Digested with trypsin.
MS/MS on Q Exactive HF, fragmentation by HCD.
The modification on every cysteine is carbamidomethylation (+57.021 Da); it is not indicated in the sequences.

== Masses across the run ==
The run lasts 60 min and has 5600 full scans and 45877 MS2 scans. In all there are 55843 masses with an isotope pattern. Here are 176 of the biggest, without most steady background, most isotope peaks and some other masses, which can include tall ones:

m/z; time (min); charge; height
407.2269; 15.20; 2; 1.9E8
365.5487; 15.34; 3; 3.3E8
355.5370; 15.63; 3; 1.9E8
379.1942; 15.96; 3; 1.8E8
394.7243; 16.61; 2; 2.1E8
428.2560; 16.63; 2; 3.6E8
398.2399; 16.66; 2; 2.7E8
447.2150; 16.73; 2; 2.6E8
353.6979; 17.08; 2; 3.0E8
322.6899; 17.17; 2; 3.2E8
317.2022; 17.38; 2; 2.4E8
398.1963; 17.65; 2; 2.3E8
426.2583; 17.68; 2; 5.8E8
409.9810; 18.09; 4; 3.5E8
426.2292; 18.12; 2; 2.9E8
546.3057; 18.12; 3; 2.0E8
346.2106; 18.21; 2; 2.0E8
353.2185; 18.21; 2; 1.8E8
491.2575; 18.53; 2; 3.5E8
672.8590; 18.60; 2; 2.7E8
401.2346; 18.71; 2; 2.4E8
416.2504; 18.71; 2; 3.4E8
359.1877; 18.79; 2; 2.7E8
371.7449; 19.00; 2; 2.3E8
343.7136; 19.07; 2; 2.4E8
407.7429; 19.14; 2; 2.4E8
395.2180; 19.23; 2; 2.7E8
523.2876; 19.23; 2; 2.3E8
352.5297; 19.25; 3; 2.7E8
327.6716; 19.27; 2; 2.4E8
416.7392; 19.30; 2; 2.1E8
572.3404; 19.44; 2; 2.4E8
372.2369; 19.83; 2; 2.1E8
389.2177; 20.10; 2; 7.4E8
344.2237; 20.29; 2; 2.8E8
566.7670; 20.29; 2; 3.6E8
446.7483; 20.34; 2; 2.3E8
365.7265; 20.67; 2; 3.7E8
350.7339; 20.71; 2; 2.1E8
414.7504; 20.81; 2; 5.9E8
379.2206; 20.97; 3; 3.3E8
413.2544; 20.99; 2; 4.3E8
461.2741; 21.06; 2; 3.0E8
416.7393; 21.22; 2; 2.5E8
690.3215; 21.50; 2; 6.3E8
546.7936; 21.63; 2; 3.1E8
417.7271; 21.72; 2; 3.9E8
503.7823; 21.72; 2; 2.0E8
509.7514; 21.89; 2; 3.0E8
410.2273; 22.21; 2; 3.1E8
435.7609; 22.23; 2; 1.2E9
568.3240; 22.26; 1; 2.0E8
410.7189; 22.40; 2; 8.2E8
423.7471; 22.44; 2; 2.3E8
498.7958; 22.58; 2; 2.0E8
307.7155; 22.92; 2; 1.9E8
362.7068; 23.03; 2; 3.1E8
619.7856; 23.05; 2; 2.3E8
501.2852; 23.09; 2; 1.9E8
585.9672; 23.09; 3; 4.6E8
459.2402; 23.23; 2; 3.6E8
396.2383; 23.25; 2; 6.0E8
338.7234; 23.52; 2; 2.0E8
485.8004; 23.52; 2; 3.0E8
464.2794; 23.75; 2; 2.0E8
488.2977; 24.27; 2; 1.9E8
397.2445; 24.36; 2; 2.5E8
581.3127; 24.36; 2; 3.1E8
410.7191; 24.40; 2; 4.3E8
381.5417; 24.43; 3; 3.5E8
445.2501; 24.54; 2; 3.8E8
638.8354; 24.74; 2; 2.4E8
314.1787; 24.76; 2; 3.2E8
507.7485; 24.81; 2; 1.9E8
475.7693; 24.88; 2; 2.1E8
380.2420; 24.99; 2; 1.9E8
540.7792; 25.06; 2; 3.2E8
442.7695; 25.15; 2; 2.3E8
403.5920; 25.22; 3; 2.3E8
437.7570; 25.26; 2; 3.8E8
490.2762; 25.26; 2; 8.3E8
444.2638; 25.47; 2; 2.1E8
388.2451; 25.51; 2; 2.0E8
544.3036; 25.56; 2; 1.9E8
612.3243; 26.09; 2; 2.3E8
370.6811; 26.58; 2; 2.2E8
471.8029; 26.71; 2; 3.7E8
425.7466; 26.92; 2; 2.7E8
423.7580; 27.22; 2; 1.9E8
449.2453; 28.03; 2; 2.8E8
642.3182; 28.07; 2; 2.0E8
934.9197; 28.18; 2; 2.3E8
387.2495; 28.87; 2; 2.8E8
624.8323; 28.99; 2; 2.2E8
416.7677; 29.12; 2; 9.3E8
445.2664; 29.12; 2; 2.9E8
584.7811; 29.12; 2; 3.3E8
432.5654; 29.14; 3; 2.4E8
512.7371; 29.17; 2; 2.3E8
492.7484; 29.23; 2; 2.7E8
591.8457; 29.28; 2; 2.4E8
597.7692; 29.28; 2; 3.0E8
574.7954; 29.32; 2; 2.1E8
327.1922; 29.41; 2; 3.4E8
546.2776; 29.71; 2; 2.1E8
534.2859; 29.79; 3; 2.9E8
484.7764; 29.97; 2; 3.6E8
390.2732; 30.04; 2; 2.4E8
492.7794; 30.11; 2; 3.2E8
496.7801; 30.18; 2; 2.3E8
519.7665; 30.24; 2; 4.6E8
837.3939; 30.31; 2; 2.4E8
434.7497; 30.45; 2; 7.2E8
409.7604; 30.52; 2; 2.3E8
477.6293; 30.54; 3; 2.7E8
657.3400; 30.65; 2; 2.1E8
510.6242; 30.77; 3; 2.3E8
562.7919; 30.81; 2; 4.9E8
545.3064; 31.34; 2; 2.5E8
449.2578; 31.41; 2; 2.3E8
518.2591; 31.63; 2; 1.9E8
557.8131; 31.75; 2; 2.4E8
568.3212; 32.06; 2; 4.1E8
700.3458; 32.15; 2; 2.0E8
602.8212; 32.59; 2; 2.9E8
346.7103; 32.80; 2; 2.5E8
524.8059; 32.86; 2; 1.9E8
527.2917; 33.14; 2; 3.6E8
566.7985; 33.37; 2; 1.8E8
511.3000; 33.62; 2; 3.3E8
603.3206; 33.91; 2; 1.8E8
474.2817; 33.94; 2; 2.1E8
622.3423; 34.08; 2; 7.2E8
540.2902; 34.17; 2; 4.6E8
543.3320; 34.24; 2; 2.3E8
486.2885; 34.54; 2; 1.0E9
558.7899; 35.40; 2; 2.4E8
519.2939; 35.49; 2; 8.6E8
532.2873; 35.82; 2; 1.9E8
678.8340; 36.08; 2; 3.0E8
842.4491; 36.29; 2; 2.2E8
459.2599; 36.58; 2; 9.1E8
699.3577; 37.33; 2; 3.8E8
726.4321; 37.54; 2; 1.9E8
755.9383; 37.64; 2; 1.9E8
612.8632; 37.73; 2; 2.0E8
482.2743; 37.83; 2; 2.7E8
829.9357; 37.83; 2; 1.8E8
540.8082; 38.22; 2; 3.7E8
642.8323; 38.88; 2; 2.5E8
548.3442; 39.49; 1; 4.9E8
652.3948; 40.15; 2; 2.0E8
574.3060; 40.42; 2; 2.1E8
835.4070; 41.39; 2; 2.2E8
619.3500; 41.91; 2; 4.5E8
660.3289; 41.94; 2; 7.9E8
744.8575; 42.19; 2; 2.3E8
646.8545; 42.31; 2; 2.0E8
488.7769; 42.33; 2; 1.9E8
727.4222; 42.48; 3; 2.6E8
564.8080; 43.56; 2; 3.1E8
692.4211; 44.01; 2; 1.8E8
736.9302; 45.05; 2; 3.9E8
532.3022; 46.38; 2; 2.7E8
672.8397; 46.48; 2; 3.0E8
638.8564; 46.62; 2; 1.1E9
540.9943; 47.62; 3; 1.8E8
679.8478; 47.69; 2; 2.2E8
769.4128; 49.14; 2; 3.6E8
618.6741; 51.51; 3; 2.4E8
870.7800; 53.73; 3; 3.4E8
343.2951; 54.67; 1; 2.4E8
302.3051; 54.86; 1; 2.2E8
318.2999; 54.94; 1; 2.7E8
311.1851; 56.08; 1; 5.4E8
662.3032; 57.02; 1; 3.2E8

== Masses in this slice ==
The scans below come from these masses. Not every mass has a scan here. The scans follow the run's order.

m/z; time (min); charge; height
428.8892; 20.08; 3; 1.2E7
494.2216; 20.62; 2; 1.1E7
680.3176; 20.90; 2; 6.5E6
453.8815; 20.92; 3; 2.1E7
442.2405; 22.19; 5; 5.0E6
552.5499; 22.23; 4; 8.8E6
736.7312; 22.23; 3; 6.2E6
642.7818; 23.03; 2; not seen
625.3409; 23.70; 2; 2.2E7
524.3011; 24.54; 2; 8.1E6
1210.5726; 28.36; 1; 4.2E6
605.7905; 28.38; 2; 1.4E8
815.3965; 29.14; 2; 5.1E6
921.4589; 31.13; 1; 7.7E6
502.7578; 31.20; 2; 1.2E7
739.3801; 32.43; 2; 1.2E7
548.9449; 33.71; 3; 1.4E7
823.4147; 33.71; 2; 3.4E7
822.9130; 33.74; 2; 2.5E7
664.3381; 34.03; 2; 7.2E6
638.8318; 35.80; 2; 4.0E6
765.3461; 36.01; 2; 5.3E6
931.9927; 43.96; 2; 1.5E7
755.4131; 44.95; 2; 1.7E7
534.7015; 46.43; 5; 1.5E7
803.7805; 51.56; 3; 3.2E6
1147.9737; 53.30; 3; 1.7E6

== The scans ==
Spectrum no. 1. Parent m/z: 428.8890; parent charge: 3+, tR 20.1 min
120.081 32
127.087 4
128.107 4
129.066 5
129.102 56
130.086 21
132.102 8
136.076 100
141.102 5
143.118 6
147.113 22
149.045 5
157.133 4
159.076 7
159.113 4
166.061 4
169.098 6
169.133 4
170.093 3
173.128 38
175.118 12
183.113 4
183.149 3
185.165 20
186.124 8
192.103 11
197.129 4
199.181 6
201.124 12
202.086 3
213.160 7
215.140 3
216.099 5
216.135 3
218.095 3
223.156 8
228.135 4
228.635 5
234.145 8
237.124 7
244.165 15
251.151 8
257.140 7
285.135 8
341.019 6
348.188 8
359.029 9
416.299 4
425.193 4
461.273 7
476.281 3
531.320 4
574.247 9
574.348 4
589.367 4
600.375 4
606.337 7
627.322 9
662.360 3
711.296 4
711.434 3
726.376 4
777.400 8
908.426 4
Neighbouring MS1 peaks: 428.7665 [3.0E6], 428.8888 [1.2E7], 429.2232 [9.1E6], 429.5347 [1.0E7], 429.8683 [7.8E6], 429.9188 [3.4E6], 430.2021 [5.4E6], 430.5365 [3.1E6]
Matched peaks: immonium F at 120.081, y1-H2O at 129.102, y1-NH3 at 130.086, y1 at 147.113, y2-H2O at 216.135, y2 at 234.145, a2 at 257.140, b2 at 285.135, y3 at 348.188, b4-H2O at 425.193, y4 at 461.273, b5 at 574.247, b6 at 711.296
Proposed peptide: HFGTMHILNSK, confident

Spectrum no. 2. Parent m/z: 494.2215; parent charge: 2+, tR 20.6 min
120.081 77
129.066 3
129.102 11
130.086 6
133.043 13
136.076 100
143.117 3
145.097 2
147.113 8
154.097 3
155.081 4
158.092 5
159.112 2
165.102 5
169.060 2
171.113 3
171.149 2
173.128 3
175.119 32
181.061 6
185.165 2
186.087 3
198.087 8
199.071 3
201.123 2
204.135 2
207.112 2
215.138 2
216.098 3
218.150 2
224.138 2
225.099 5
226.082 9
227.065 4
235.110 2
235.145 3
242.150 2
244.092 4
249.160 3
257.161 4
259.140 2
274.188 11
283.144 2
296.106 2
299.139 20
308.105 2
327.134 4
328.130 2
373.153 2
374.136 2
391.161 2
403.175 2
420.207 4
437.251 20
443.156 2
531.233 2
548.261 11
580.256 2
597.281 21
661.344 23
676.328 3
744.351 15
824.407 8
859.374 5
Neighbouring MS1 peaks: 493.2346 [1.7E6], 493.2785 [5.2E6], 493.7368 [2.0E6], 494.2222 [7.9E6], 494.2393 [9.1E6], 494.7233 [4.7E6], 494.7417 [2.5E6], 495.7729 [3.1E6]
Matched peaks: immonium F at 120.081, immonium C(cam) at 133.043, immonium Y at 136.076, y1-NH3 at 158.092, y1 at 175.119, a2 at 216.098, b2-H2O at 226.082, b2-NH3 at 227.065, b2 at 244.092, y2-NH3 at 257.161, y2 at 274.188, int FC at 308.105, b3-H2O at 373.153, b3-NH3 at 374.136, b3 at 391.161, y3 at 437.251, y4-NH3 at 580.256, y4 at 597.281, y5 at 744.351, y6 at 859.374
Proposed peptide: QDFCYVR, confident

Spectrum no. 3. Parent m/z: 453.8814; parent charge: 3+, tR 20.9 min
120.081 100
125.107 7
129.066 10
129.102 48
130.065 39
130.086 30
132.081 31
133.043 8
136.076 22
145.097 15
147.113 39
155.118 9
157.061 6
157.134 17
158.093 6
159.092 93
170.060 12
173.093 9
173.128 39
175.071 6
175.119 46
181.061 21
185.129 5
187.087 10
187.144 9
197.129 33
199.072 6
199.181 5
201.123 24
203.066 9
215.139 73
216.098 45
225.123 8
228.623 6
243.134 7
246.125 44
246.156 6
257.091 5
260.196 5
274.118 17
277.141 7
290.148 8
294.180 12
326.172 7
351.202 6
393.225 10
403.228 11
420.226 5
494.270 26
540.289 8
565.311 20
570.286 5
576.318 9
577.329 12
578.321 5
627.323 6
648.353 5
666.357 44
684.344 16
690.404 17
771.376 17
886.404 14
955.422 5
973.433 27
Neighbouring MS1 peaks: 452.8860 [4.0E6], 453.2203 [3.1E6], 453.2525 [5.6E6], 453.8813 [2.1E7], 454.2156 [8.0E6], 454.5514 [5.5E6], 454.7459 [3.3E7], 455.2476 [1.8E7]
Matched peaks: y1-NH3 at 158.093, immonium W at 159.092, a2 at 173.128, y1 at 175.119, b2 at 201.123, y2 at 290.148, y3 at 403.228, y4 at 540.289, y5 at 627.323, y6 at 684.344, y7 at 771.376, y8 at 886.404, y9-H2O at 955.422, y9 at 973.433
Proposed peptide: LSWSDSGSHLDR, confident

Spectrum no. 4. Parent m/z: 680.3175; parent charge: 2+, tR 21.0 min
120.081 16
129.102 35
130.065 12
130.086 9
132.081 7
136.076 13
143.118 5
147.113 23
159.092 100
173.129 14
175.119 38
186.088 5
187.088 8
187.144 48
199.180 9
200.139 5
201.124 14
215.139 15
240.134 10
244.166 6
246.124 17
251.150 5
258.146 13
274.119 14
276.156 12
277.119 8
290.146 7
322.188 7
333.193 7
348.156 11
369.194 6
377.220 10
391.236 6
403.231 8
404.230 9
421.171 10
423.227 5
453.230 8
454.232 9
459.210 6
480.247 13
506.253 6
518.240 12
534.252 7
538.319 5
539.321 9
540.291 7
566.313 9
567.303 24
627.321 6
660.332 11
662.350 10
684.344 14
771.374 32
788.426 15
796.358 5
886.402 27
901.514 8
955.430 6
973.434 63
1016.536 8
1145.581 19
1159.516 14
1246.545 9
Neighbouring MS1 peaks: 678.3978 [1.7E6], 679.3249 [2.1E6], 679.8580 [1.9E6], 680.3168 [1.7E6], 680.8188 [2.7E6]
Same neutral mass as scan 3, at another charge and at about the same time. Recurring here: scan 3's y2, y3, y4, y5, y6, y7, y8 and y9.
Matched peaks: immonium W at 159.092, a2 at 173.129, y1 at 175.119, b2 at 201.124, int SW-CO at 246.124, int HL at 251.150, int SW at 274.119, y2 at 290.146, b3-H2O at 369.194, y3 at 403.231, y4 at 540.291, y5 at 627.321, y6 at 684.344, y7 at 771.374, y8 at 886.402, y9-H2O at 955.430, y9 at 973.434, y10 at 1159.516, y11 at 1246.545
Proposed peptide: LSWSDSGSHLDR, confident

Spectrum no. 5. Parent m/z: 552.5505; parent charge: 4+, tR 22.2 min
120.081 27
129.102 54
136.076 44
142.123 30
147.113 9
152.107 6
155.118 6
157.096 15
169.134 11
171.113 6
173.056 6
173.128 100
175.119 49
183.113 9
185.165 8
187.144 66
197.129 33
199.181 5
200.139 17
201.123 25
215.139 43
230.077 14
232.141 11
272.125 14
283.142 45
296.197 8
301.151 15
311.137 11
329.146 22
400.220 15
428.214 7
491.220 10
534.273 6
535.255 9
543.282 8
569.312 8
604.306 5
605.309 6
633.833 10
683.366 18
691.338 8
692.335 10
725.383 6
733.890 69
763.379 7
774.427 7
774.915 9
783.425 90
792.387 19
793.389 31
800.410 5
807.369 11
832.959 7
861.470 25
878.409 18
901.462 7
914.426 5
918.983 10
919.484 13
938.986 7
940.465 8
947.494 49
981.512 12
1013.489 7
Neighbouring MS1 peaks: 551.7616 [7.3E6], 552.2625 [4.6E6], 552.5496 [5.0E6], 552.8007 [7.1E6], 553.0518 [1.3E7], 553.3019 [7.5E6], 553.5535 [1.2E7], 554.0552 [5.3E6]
Matched peaks: int VG-CO at 129.102, int VG at 157.096, int GD at 173.056, int TV-CO at 173.128, y1 at 175.119, int TV-H2O at 183.113, a2 at 187.144, b2-H2O at 197.129, int TV at 201.123, b2 at 215.139, int GDG at 230.077, int VGD at 272.125, b3-H2O at 296.197, int VGDG at 329.146, b6 at 543.282, y9²⁺ at 569.312, y10²⁺ at 633.833, y11²⁺ at 683.366, y12-NH3²⁺ at 725.383, y12²⁺ at 733.890, y13-H2O²⁺ at 774.427, y13-NH3²⁺ at 774.915, y13²⁺ at 783.425, y14²⁺ at 832.959, y15²⁺ at 861.470, y16²⁺ at 918.983, y16²⁺ 13C at 919.484, y17-NH3²⁺ at 938.986, y17²⁺ at 947.494, y8 at 981.512
Proposed peptide: ITVGDGVVTVERPSEDKLHR, confident
Likely also present: YFTSLSGDGR (2+, m/z 551.76): y2 at 232.141, b2 at 311.137, y5 at 491.220, y6 at 604.306, y7 at 691.338, y8 at 792.387

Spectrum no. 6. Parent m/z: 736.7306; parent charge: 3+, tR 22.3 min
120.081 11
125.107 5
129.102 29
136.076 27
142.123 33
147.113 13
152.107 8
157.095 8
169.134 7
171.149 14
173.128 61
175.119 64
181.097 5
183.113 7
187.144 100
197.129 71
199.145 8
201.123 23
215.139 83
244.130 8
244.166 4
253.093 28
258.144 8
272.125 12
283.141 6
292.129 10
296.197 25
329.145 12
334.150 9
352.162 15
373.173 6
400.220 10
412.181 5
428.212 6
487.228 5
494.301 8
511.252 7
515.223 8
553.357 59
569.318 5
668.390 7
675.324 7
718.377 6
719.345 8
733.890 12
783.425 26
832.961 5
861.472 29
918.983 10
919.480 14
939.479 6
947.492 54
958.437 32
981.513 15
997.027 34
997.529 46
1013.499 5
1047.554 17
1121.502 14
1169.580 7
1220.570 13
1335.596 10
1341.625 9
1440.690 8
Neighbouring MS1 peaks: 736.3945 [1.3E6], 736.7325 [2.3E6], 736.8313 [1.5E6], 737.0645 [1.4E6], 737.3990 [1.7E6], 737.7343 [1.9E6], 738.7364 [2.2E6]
Matched peaks: int VV-CO at 171.149, int TV-CO at 173.128, y1 at 175.119, int TV-H2O at 183.113, a2 at 187.144, b2-H2O at 197.129, int VV at 199.145, int TV at 201.123, b2 at 215.139, int DK at 244.130, int TVG at 258.144, int VGD at 272.125, b3-H2O at 296.197, int VGDG at 329.145, int EDK at 373.173, y4 at 553.357, y5 at 668.390, y12²⁺ at 733.890, y13²⁺ at 783.425, y14²⁺ at 832.961, y15²⁺ at 861.472, y16²⁺ at 918.983, y16²⁺ 13C at 919.480, y17²⁺ at 947.492, y8 at 981.513, y18²⁺ at 997.027, y18²⁺ 13C at 997.529, y19²⁺ at 1047.554
Proposed peptide: ITVGDGVVTVERPSEDKLHR picked at isotope +1, confident

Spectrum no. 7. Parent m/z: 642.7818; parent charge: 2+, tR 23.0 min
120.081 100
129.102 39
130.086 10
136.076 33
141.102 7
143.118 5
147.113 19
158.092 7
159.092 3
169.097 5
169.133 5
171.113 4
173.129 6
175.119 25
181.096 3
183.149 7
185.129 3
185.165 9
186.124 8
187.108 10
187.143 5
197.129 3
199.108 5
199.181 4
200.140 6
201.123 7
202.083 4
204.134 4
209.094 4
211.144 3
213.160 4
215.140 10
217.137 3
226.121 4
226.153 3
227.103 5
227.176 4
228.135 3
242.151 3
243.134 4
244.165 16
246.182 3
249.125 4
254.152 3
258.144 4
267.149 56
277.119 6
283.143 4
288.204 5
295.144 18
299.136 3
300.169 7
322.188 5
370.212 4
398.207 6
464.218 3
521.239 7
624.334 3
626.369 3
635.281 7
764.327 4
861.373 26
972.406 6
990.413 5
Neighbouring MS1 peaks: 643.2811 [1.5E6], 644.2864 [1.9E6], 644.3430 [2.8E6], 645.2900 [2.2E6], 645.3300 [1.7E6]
Matched peaks: immonium F at 120.081, y1-H2O at 129.102, y1-NH3 at 130.086, y1 at 147.113, int EP-CO at 199.108, int EP at 227.103, int FE-CO at 249.125, y2-H2O at 258.144, a2 at 267.149, int FE at 277.119, b2 at 295.144, y4 at 464.218, b4 at 521.239, y6 at 635.281, b6 at 764.327, y8 at 861.373, y9-H2O at 972.406, y9 at 990.413
Proposed peptide: FFEPENGGMEK, confident

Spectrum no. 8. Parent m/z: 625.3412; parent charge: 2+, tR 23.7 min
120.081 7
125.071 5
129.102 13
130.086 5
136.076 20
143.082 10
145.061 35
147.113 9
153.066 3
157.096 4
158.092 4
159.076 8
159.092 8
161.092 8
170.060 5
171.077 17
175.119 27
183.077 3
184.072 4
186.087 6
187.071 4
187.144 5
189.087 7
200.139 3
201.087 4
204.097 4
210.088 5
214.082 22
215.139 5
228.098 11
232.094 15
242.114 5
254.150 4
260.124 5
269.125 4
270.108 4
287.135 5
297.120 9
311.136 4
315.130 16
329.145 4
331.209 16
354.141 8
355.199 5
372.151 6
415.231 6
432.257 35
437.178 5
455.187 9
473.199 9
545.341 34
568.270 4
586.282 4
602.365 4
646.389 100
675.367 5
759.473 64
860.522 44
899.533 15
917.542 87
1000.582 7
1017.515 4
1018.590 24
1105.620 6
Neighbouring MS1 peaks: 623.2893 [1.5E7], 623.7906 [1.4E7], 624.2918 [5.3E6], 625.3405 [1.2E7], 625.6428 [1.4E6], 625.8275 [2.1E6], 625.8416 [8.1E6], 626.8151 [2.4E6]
Matched peaks: int GV-CO at 129.102, b2 at 145.061, int GV at 157.096, y1-NH3 at 158.092, int TG at 159.076, int ST-CO at 161.092, int ST-H2O at 171.077, y1 at 175.119, int TL-CO at 187.144, int ST at 189.087, a3 at 204.097, b3-H2O at 214.082, int TL at 215.139, b3 at 232.094, int TGT-H2O at 242.114, int TGT at 260.124, b4-H2O at 315.130, y3 at 331.209, b5-H2O at 372.151, y4-NH3 at 415.231, y4 at 432.257, b6-H2O at 473.199, y5 at 545.341, b7-H2O at 586.282, y6 at 646.389, y7 at 759.473, y8 at 860.522, y9-H2O at 899.533, y9 at 917.542, y10-H2O at 1000.582, y10 at 1018.590, y11 at 1105.620
Proposed peptide: SGSTGTLTITGVR, confident

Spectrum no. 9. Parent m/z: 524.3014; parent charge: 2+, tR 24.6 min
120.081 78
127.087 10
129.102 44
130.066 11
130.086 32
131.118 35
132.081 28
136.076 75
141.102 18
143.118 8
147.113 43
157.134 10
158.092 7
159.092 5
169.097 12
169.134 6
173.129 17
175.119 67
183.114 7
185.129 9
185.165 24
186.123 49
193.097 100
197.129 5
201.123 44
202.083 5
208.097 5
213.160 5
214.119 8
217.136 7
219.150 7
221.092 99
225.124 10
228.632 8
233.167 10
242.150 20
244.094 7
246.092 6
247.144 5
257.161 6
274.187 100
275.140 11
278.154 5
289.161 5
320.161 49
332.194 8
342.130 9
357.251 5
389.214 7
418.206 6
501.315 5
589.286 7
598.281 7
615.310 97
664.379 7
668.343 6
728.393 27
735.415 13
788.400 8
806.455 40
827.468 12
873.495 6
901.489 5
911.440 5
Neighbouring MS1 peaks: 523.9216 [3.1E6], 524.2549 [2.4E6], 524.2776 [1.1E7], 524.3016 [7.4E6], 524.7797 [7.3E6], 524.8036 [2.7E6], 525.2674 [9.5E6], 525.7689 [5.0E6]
Matched peaks: immonium Y at 136.076, y1-NH3 at 158.092, y1 at 175.119, b2-NH3 at 225.124, b2 at 242.150, y2-NH3 at 257.161, y2 at 274.187, y4 at 501.315, y5 at 664.379, y6 at 735.415, y7 at 806.455
Proposed peptide: LQAAYNLVR, fairly confident
Likely also present: GYVIPEDVR (2+, m/z 524.28): b2 at 221.092, b3 at 320.161, y3 at 389.214, y5 at 615.310, y6 at 728.393, y7 at 827.468

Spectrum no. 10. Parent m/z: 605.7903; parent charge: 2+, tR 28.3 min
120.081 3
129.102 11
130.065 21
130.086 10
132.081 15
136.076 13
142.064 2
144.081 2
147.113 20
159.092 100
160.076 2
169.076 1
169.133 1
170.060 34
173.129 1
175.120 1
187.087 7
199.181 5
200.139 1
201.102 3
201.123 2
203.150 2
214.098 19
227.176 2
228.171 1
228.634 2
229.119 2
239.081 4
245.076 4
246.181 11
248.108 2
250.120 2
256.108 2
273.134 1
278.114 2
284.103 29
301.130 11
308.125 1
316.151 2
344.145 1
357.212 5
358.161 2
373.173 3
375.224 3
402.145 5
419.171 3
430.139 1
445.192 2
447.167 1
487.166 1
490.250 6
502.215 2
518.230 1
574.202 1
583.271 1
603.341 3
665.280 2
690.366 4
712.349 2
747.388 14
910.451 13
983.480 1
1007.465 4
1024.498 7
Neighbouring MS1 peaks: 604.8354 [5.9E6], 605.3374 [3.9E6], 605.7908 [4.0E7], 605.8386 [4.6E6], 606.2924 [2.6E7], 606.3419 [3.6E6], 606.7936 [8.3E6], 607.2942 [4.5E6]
Matched peaks: y1-H2O at 129.102, y1-NH3 at 130.086, immonium Y at 136.076, y1 at 147.113, immonium W at 159.092, int SL-CO at 173.129, int SL at 201.123, y2-H2O at 228.171, int LD at 229.119, int DE at 245.076, y2 at 246.181, int NY-CO at 250.120, a2 at 273.134, int NY at 278.114, b2-NH3 at 284.103, b2 at 301.130, int YGS at 308.125, int SLD at 316.151, int DEV at 344.145, y3-H2O at 357.212, int LDE at 358.161, int GSLD at 373.173, y3 at 375.224, int SLDE at 445.192, b3-NH3 at 447.167, y4 at 490.250, y5 at 603.341, y6 at 690.366, y7 at 747.388, y8 at 910.451, y9-NH3 at 1007.465, y9 at 1024.498
Proposed peptide: WNYGSLDEVK, confident

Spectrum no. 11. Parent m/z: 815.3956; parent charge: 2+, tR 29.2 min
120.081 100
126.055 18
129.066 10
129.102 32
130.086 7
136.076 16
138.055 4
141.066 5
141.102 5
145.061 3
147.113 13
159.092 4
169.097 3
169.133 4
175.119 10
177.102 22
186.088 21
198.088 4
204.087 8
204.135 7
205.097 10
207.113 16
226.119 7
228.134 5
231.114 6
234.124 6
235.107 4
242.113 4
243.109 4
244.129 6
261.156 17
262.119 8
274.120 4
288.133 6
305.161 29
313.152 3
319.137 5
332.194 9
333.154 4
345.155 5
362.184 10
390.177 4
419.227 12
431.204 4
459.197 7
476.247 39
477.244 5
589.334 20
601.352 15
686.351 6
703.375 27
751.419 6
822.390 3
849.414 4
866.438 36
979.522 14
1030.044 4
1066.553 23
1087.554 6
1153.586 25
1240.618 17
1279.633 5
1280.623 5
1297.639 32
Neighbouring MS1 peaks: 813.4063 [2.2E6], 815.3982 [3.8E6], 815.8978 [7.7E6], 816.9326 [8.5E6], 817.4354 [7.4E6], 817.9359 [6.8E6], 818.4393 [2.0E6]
Matched peaks: immonium F at 120.081, b2 at 129.066, y1-H2O at 129.102, y1-NH3 at 130.086, immonium Y at 136.076, int GS at 145.061, y1 at 147.113, int GF-CO at 177.102, b3 at 186.088, int GF at 205.097, int NL at 228.134, y2-NH3 at 244.129, y2 at 261.156, int GGF at 262.119, a4 at 305.161, y3 at 332.194, b4 at 333.154, a5 at 362.184, b5 at 390.177, y4 at 419.227, b6-H2O at 459.197, y5 at 476.247, y6 at 589.334, y7-NH3 at 686.351, y7 at 703.375, y8-NH3 at 849.414, y8 at 866.438, y9 at 979.522, y10 at 1066.553, y11 at 1153.586, y12 at 1240.618, y13-H2O at 1279.633, y13-NH3 at 1280.623, y13 at 1297.639
Proposed peptide: AGGFGSSSLYNLGSANK, confident

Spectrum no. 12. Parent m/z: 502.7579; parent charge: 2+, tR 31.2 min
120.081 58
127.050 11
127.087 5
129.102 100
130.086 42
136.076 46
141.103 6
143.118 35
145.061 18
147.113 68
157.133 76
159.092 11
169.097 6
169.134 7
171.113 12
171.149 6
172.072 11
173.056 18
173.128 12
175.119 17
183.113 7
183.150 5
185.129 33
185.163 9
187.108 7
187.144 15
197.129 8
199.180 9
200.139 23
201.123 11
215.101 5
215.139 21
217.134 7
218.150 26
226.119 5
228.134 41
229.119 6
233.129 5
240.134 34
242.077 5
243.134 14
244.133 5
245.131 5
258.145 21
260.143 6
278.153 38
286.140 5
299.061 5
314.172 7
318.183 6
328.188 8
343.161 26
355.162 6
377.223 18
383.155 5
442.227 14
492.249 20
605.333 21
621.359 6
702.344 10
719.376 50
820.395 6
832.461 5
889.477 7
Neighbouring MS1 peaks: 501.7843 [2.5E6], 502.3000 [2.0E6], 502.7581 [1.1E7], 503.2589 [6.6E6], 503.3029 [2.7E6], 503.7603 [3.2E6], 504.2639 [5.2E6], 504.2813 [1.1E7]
Matched peaks: y1-H2O at 129.102, y1-NH3 at 130.086, a2 at 145.061, y1 at 147.113, b2 at 173.056, a3 at 258.145, y2-H2O at 260.143, y2 at 278.153, b3 at 286.140, int LDV at 328.188, int NLD at 343.161, y3 at 377.223, b4-NH3 at 383.155, int NLDV at 442.227, y4 at 492.249, y5 at 605.333, y6-NH3 at 702.344, y6 at 719.376, y7 at 832.461, y8 at 889.477
Proposed peptide: N(deam)GINLDVMK, confident

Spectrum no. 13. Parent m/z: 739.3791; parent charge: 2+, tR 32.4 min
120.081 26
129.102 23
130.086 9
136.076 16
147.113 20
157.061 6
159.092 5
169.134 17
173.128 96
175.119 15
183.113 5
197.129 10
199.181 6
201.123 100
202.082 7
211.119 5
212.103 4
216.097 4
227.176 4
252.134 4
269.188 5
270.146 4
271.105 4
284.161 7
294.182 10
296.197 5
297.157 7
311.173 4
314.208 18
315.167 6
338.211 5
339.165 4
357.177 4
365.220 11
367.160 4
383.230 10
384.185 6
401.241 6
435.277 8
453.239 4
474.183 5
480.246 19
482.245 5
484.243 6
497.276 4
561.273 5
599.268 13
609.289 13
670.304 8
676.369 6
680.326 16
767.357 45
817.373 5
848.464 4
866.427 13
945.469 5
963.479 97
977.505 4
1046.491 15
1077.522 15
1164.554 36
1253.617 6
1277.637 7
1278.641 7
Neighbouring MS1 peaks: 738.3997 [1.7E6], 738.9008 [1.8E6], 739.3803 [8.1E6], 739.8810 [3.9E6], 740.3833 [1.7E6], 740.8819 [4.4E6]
Matched peaks: immonium F at 120.081, y1-H2O at 129.102, y1-NH3 at 130.086, y1 at 147.113, int PV-CO at 169.134, a2 at 173.128, b2-H2O at 183.113, int PV at 197.129, int LI-CO at 199.181, b2 at 201.123, int SN at 202.082, int NP at 212.103, int LI at 227.176, int PVS at 284.161, y2 at 294.182, b3-H2O at 296.197, int ISN-H2O at 297.157, int NPV at 311.173, b3 at 314.208, int ISN at 315.167, y3 at 365.220, b4-H2O at 383.230, y7²⁺ at 384.185, b4 at 401.241, y4 at 480.246, y9²⁺ at 482.245, int PVSAE at 484.243, b5-H2O at 497.276, int PVSAED at 599.268, y5 at 609.289, y6 at 680.326, y7 at 767.357, y8 at 866.427, y9-H2O at 945.469, y9 at 963.479, y10 at 1077.522, y11 at 1164.554, y12 at 1277.637, y12 13C at 1278.641
Proposed peptide: SLISNPVSAEDAFK, confident

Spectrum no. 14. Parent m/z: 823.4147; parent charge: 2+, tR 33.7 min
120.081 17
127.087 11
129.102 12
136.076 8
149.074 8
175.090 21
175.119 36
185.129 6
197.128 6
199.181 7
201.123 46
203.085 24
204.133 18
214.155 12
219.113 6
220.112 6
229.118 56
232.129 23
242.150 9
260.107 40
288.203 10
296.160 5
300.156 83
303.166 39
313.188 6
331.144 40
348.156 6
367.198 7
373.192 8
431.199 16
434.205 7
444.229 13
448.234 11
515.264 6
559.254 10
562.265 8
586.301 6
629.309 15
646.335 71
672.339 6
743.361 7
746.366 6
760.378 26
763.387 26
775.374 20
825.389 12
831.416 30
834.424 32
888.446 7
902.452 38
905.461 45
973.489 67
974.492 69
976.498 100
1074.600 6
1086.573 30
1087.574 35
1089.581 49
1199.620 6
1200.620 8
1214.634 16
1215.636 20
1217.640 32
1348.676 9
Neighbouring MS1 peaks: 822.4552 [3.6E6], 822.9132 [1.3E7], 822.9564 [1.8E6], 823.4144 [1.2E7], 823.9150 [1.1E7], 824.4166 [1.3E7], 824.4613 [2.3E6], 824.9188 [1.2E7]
Matched peaks: y1 at 175.119, a2 at 201.123, b2 at 229.118, y2 at 288.203, b3 at 300.156, int QIA at 313.188, int AMQ at 331.144, int MQI at 373.192, b4 at 431.199, int IAMQ at 444.229, y3 at 448.234, b5 at 559.254, y5-NH3 at 629.309, y5 at 646.335, b6 at 672.339, y6 at 760.378, y7 at 831.416, y8 at 902.452, y9 at 973.489, y9 13C at 974.492, y10 at 1086.573, y10 13C at 1087.574, y11 at 1214.634, y11 13C at 1215.636
Proposed peptide: DIAMQIAAANPTCIR picked at isotope +1, confident

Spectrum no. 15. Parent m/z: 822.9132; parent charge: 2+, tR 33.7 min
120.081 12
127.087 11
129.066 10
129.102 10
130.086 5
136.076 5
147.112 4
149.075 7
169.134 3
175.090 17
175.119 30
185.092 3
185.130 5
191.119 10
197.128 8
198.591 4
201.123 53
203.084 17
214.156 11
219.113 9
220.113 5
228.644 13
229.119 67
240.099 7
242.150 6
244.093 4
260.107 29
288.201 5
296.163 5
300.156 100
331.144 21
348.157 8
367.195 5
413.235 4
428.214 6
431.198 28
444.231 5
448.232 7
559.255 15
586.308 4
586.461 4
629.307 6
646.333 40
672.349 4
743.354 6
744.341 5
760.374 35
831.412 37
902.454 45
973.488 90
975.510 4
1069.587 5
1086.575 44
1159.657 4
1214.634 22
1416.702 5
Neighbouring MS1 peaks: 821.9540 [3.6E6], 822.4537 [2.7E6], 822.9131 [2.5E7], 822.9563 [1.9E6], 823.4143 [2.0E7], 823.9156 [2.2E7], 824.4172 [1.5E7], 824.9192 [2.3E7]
Matched peaks: int AM-CO at 175.090, y1 at 175.119, int IA at 185.130, a2 at 201.123, int AM at 203.084, int QI-CO at 214.156, b2 at 229.119, int QI at 242.150, int MQ at 260.107, y2 at 288.201, b3 at 300.156, int AMQ at 331.144, b4 at 431.198, int IAMQ at 444.231, y3 at 448.232, b5 at 559.255, y5-NH3 at 629.307, y5 at 646.333, b6 at 672.349, y6-NH3 at 743.354, y6 at 760.374, y7 at 831.412, y8 at 902.454, y9 at 973.488, y10 at 1086.575, y11 at 1214.634, y13 at 1416.702
Proposed peptide: DIAMQIAAANPTCIR, confident

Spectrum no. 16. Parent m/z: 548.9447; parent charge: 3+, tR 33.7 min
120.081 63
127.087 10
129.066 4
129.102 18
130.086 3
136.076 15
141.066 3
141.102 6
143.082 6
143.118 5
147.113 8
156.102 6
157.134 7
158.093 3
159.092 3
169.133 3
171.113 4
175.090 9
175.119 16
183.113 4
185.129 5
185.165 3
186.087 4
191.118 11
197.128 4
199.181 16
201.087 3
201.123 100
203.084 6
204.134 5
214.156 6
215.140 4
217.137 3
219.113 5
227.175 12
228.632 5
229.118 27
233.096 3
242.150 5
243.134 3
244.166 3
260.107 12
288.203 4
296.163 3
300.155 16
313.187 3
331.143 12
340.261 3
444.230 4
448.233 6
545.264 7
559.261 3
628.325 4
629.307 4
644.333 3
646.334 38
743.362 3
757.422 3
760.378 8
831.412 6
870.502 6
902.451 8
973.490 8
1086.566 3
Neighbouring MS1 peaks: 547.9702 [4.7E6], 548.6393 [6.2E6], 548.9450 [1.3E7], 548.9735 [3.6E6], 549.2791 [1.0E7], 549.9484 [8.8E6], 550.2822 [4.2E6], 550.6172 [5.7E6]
Same neutral mass as scan 15, in a different charge state and at about the same time. Recurring here: that scan's y2, y3, y5, y6, y7, y8, y9 and y10.
Matched peaks: int AA at 143.082, int IA-CO at 157.134, y1-NH3 at 158.093, int AM-CO at 175.090, y1 at 175.119, int IA at 185.129, int AN at 186.087, a2 at 201.123, int AM at 203.084, int QI-CO at 214.156, b2 at 229.118, int QI at 242.150, int MQ at 260.107, y2 at 288.203, b3 at 300.155, int QIA at 313.187, int AMQ at 331.143, int IAMQ at 444.230, y3 at 448.233, y5-H2O at 628.325, y5-NH3 at 629.307, y5 at 646.334, y6 at 760.378, y7 at 831.412, y8 at 902.451, y9 at 973.490, y10 at 1086.566
Proposed peptide: DIAMQIAAANPTCIR, confident

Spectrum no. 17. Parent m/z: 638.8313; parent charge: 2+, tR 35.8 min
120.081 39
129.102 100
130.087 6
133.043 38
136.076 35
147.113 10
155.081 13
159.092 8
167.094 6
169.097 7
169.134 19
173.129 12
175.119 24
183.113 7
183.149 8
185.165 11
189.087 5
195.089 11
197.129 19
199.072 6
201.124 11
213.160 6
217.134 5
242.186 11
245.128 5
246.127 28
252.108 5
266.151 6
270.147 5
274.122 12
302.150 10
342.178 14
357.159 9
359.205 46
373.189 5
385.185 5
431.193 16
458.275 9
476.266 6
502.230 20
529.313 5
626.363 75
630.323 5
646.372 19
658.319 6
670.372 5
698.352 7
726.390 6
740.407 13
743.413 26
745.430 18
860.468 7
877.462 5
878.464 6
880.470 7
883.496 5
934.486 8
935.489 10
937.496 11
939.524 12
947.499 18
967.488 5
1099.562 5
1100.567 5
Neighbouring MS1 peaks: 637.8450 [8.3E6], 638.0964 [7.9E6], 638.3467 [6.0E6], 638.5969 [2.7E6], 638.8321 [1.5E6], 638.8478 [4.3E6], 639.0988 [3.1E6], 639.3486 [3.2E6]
Matched peaks: y1 at 175.119, a2 at 189.087, b2-H2O at 199.072, y4 at 476.266, p-NH3²⁺ at 630.323, y6 at 646.372, y8 at 860.468, y9 at 947.499
Proposed peptide: ESISDVGLGMLR, fairly confident
Likely also present: LKPGFEAPVCIVTSLGHNPAVPSR (4+, m/z 637.34): b2 at 242.186, y3 at 359.205, y4 at 458.275, y5 at 529.313, y6 at 626.363, y7 at 740.407, b7 at 743.413, y8 at 877.462, y9 at 934.486, b10 at 1099.562

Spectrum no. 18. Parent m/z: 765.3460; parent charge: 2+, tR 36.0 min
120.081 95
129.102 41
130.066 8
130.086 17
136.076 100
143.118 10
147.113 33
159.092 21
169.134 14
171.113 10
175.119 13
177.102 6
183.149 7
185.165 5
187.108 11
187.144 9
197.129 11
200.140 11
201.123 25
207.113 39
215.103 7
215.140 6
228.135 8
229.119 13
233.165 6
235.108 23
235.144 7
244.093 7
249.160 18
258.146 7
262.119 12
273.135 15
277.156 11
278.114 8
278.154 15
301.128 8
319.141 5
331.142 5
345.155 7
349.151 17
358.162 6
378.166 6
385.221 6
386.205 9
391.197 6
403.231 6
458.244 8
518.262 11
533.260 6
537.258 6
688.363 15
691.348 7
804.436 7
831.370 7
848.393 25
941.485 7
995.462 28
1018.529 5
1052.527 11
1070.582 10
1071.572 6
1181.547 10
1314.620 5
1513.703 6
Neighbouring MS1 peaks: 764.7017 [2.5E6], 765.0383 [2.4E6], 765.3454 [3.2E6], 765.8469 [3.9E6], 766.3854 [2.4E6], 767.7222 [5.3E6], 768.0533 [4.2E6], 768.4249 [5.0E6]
Matched peaks: immonium F at 120.081, y1-H2O at 129.102, y1-NH3 at 130.086, immonium Y at 136.076, int GL-CO at 143.118, y1 at 147.113, immonium W at 159.092, int GL at 171.113, int LD-CO at 201.123, a2 at 207.113, int LD at 229.119, b2 at 235.108, int DQ at 244.093, y2-NH3 at 258.146, int NW-CO at 273.135, int YN at 278.114, int NW at 301.128, b3-H2O at 331.142, b3 at 349.151, y3-H2O at 385.221, y3-NH3 at 386.205, y3 at 403.231, y4 at 518.262, y6 at 688.363, y7-NH3 at 831.370, y7 at 848.393, y8 at 995.462, y9 at 1181.547
Proposed peptide: AYNWFCGLDQQK, confident

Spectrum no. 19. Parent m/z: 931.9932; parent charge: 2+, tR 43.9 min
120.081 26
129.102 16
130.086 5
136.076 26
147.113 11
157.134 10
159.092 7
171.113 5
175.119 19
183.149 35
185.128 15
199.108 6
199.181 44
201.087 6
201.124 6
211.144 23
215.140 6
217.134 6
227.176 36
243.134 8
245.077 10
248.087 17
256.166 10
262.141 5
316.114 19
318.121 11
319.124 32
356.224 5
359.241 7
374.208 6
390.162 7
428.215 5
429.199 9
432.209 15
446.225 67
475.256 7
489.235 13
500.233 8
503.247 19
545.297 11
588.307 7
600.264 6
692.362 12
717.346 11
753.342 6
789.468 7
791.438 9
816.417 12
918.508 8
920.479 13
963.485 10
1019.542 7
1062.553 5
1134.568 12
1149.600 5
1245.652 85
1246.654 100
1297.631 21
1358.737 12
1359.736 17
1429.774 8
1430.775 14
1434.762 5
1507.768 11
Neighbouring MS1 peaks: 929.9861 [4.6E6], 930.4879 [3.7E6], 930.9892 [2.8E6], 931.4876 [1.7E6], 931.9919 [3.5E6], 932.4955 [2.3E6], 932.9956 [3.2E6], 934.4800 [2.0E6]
Matched peaks: immonium F at 120.081, y1-H2O at 129.102, y1-NH3 at 130.086, immonium Y at 136.076, y1 at 147.113, a2 at 199.181, b2 at 227.176, y2 at 262.141, int PIY at 374.208, y4-H2O at 428.215, y4-NH3 at 429.199, y4 at 446.225, int VEVF at 475.256, int PIYD at 489.235, int EPIY at 503.247, y5 at 545.297, int PIYDV at 588.307, y6 at 692.362, int PIYDVE at 717.346, y7 at 791.438, y8 at 920.479, y9 at 1019.542, y10 at 1134.568, y11 at 1297.631, y13 at 1507.768
Proposed peptide: ILEPIYDVEVFVPSDK, confident

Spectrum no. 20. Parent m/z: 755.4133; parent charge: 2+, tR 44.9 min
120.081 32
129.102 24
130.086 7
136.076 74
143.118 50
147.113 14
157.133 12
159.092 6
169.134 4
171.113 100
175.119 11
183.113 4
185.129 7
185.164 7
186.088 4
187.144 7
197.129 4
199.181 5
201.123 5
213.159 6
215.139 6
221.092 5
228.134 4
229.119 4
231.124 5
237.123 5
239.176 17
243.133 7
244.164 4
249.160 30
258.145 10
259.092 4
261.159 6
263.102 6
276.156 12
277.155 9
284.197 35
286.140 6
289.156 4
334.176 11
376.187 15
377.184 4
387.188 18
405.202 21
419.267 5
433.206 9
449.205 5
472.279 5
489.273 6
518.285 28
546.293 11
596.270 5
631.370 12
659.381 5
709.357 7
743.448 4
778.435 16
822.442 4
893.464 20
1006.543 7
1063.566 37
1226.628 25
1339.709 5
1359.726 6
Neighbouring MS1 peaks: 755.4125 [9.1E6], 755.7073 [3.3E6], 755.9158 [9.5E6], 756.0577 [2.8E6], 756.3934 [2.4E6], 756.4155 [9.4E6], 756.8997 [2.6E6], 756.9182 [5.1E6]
Matched peaks: immonium F at 120.081, y1-H2O at 129.102, y1-NH3 at 130.086, immonium Y at 136.076, a2 at 143.118, y1 at 147.113, int AL-CO at 157.133, b2 at 171.113, int AL at 185.129, int ID-CO at 201.123, int IE-CO at 215.139, int YG at 221.092, int ID at 229.119, int IE at 243.133, int LY-CO at 249.160, y2-H2O at 258.145, int EE at 259.092, int FL at 261.159, int DF at 263.102, y2 at 276.156, int LY at 277.155, b3 at 284.197, int GID at 286.140, int LYG at 334.176, int IDF at 376.187, y3-H2O at 387.188, y3 at 405.202, int GIDF at 433.206, int YGID at 449.205, int IDFL at 489.273, y4 at 518.285, y5 at 631.370, y6 at 778.435, y7 at 893.464, y8 at 1006.543, y9 at 1063.566, y10 at 1226.628, y11 at 1339.709
Proposed peptide: VALYGIDFLIEEK, confident

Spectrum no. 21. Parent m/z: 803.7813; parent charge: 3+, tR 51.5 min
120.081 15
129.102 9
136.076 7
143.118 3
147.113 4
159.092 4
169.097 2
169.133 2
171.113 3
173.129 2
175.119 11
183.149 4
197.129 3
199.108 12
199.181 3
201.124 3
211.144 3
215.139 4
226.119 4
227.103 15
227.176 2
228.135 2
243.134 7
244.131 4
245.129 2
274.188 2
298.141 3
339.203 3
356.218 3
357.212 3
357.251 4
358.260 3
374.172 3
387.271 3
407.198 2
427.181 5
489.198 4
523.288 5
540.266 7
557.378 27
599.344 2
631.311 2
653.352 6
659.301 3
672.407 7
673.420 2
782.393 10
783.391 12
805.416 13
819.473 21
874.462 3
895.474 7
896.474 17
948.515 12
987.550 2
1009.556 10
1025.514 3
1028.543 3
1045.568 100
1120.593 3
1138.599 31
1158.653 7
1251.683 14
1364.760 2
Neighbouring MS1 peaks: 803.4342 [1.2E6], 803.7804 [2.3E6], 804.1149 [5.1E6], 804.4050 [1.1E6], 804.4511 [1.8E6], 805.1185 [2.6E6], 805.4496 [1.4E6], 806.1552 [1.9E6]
Matched peaks: immonium F at 120.081, int GI-CO at 143.118, int PA at 169.097, int GI at 171.113, y1 at 175.119, int LP-CO at 183.149, int LL-CO at 199.181, int LP at 211.144, int EL-CO at 215.139, b2-H2O at 226.119, b2-NH3 at 227.103, int LL at 227.176, int EL at 243.134, b2 at 244.131, y2 at 274.188, int PAE at 298.141, b3-H2O at 339.203, int ELL at 356.218, b3 at 357.212, int PEF at 374.172, y3 at 387.271, int PAEE at 427.181, int PEFD at 489.198, y9²⁺ at 523.288, int PAEEL at 540.266, y5 at 557.378, int PAEELL at 653.352, int PEFDGI at 659.301, y6 at 672.407, b7 at 783.391, y7 at 819.473, b8 at 896.474, y8 at 948.515, b9 at 1009.556, y9-NH3 at 1028.543, y9 at 1045.568, b10-H2O at 1120.593, b10 at 1138.599, y10 at 1158.653, b11 at 1251.683, b12 at 1364.760
Proposed peptide: DKLPAEELLEIIPEFDGIIVR, confident

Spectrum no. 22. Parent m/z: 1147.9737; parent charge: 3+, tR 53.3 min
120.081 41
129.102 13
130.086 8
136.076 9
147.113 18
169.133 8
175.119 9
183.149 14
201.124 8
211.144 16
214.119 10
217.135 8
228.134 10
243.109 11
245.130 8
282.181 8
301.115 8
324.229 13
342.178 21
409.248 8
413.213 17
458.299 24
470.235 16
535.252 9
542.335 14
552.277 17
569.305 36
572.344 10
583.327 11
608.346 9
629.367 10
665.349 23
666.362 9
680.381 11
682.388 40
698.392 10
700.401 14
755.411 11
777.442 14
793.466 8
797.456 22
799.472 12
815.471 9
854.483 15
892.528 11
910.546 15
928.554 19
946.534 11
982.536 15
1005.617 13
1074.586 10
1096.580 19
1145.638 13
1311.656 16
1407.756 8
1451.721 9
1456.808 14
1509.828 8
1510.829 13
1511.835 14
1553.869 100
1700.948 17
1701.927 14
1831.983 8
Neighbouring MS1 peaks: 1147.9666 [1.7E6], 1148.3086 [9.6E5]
Matched peaks: immonium F at 120.081, y1-H2O at 129.102, y1-NH3 at 130.086, y1 at 147.113, int IP-CO at 183.149, int IP at 211.144, b2 at 214.119, int VQ at 228.134, int NQ at 243.109, int LM at 245.130, int IPI at 324.229, b3 at 342.178, int PPTI at 409.248, b4 at 413.213, y4 at 458.299, b5 at 470.235, int PIIFA at 542.335, b6-NH3 at 552.277, b6 at 569.305, y5 at 572.344, int PIIFAS at 629.367, y12²⁺ at 680.381, b7 at 682.388, y6 at 700.401, y14²⁺ at 777.442, y7 at 799.472, b9 at 892.528, y8 at 946.534, b10 at 1005.617, y9 at 1074.586, y10 at 1145.638, y13 at 1456.808, y14 at 1553.869, y15 at 1700.948, y16 at 1831.983
Proposed peptide: VNQAGVIPIIFASSVLMFPPTIAQFVQNPTIK picked at isotope +1, confident

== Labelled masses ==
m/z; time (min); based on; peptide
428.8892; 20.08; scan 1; HFGTMHILNSK
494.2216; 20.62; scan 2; QDFCYVR
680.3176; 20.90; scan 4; LSWSDSGSHLDR
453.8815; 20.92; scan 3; LSWSDSGSHLDR
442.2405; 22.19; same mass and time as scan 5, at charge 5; ITVGDGVVTVERPSEDKLHR
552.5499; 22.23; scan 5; ITVGDGVVTVERPSEDKLHR
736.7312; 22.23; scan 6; ITVGDGVVTVERPSEDKLHR picked at isotope +1
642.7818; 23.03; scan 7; FFEPENGGMEK
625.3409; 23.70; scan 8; SGSTGTLTITGVR
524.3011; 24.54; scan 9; LQAAYNLVR
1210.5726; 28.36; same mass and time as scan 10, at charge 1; WNYGSLDEVK
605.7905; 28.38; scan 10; WNYGSLDEVK
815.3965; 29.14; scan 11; AGGFGSSSLYNLGSANK
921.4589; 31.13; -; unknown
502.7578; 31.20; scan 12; N(deam)GINLDVMK
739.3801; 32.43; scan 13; SLISNPVSAEDAFK
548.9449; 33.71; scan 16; DIAMQIAAANPTCIR
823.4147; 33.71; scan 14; DIAMQIAAANPTCIR picked at isotope +1
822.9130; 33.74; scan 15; DIAMQIAAANPTCIR
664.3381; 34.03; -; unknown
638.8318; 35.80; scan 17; ESISDVGLGMLR
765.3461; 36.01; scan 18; AYNWFCGLDQQK
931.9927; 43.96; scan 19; ILEPIYDVEVFVPSDK
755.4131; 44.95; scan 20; VALYGIDFLIEEK
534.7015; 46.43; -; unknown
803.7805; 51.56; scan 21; DKLPAEELLEIIPEFDGIIVR
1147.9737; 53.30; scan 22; VNQAGVIPIIFASSVLMFPPTIAQFVQNPTIK picked at isotope +1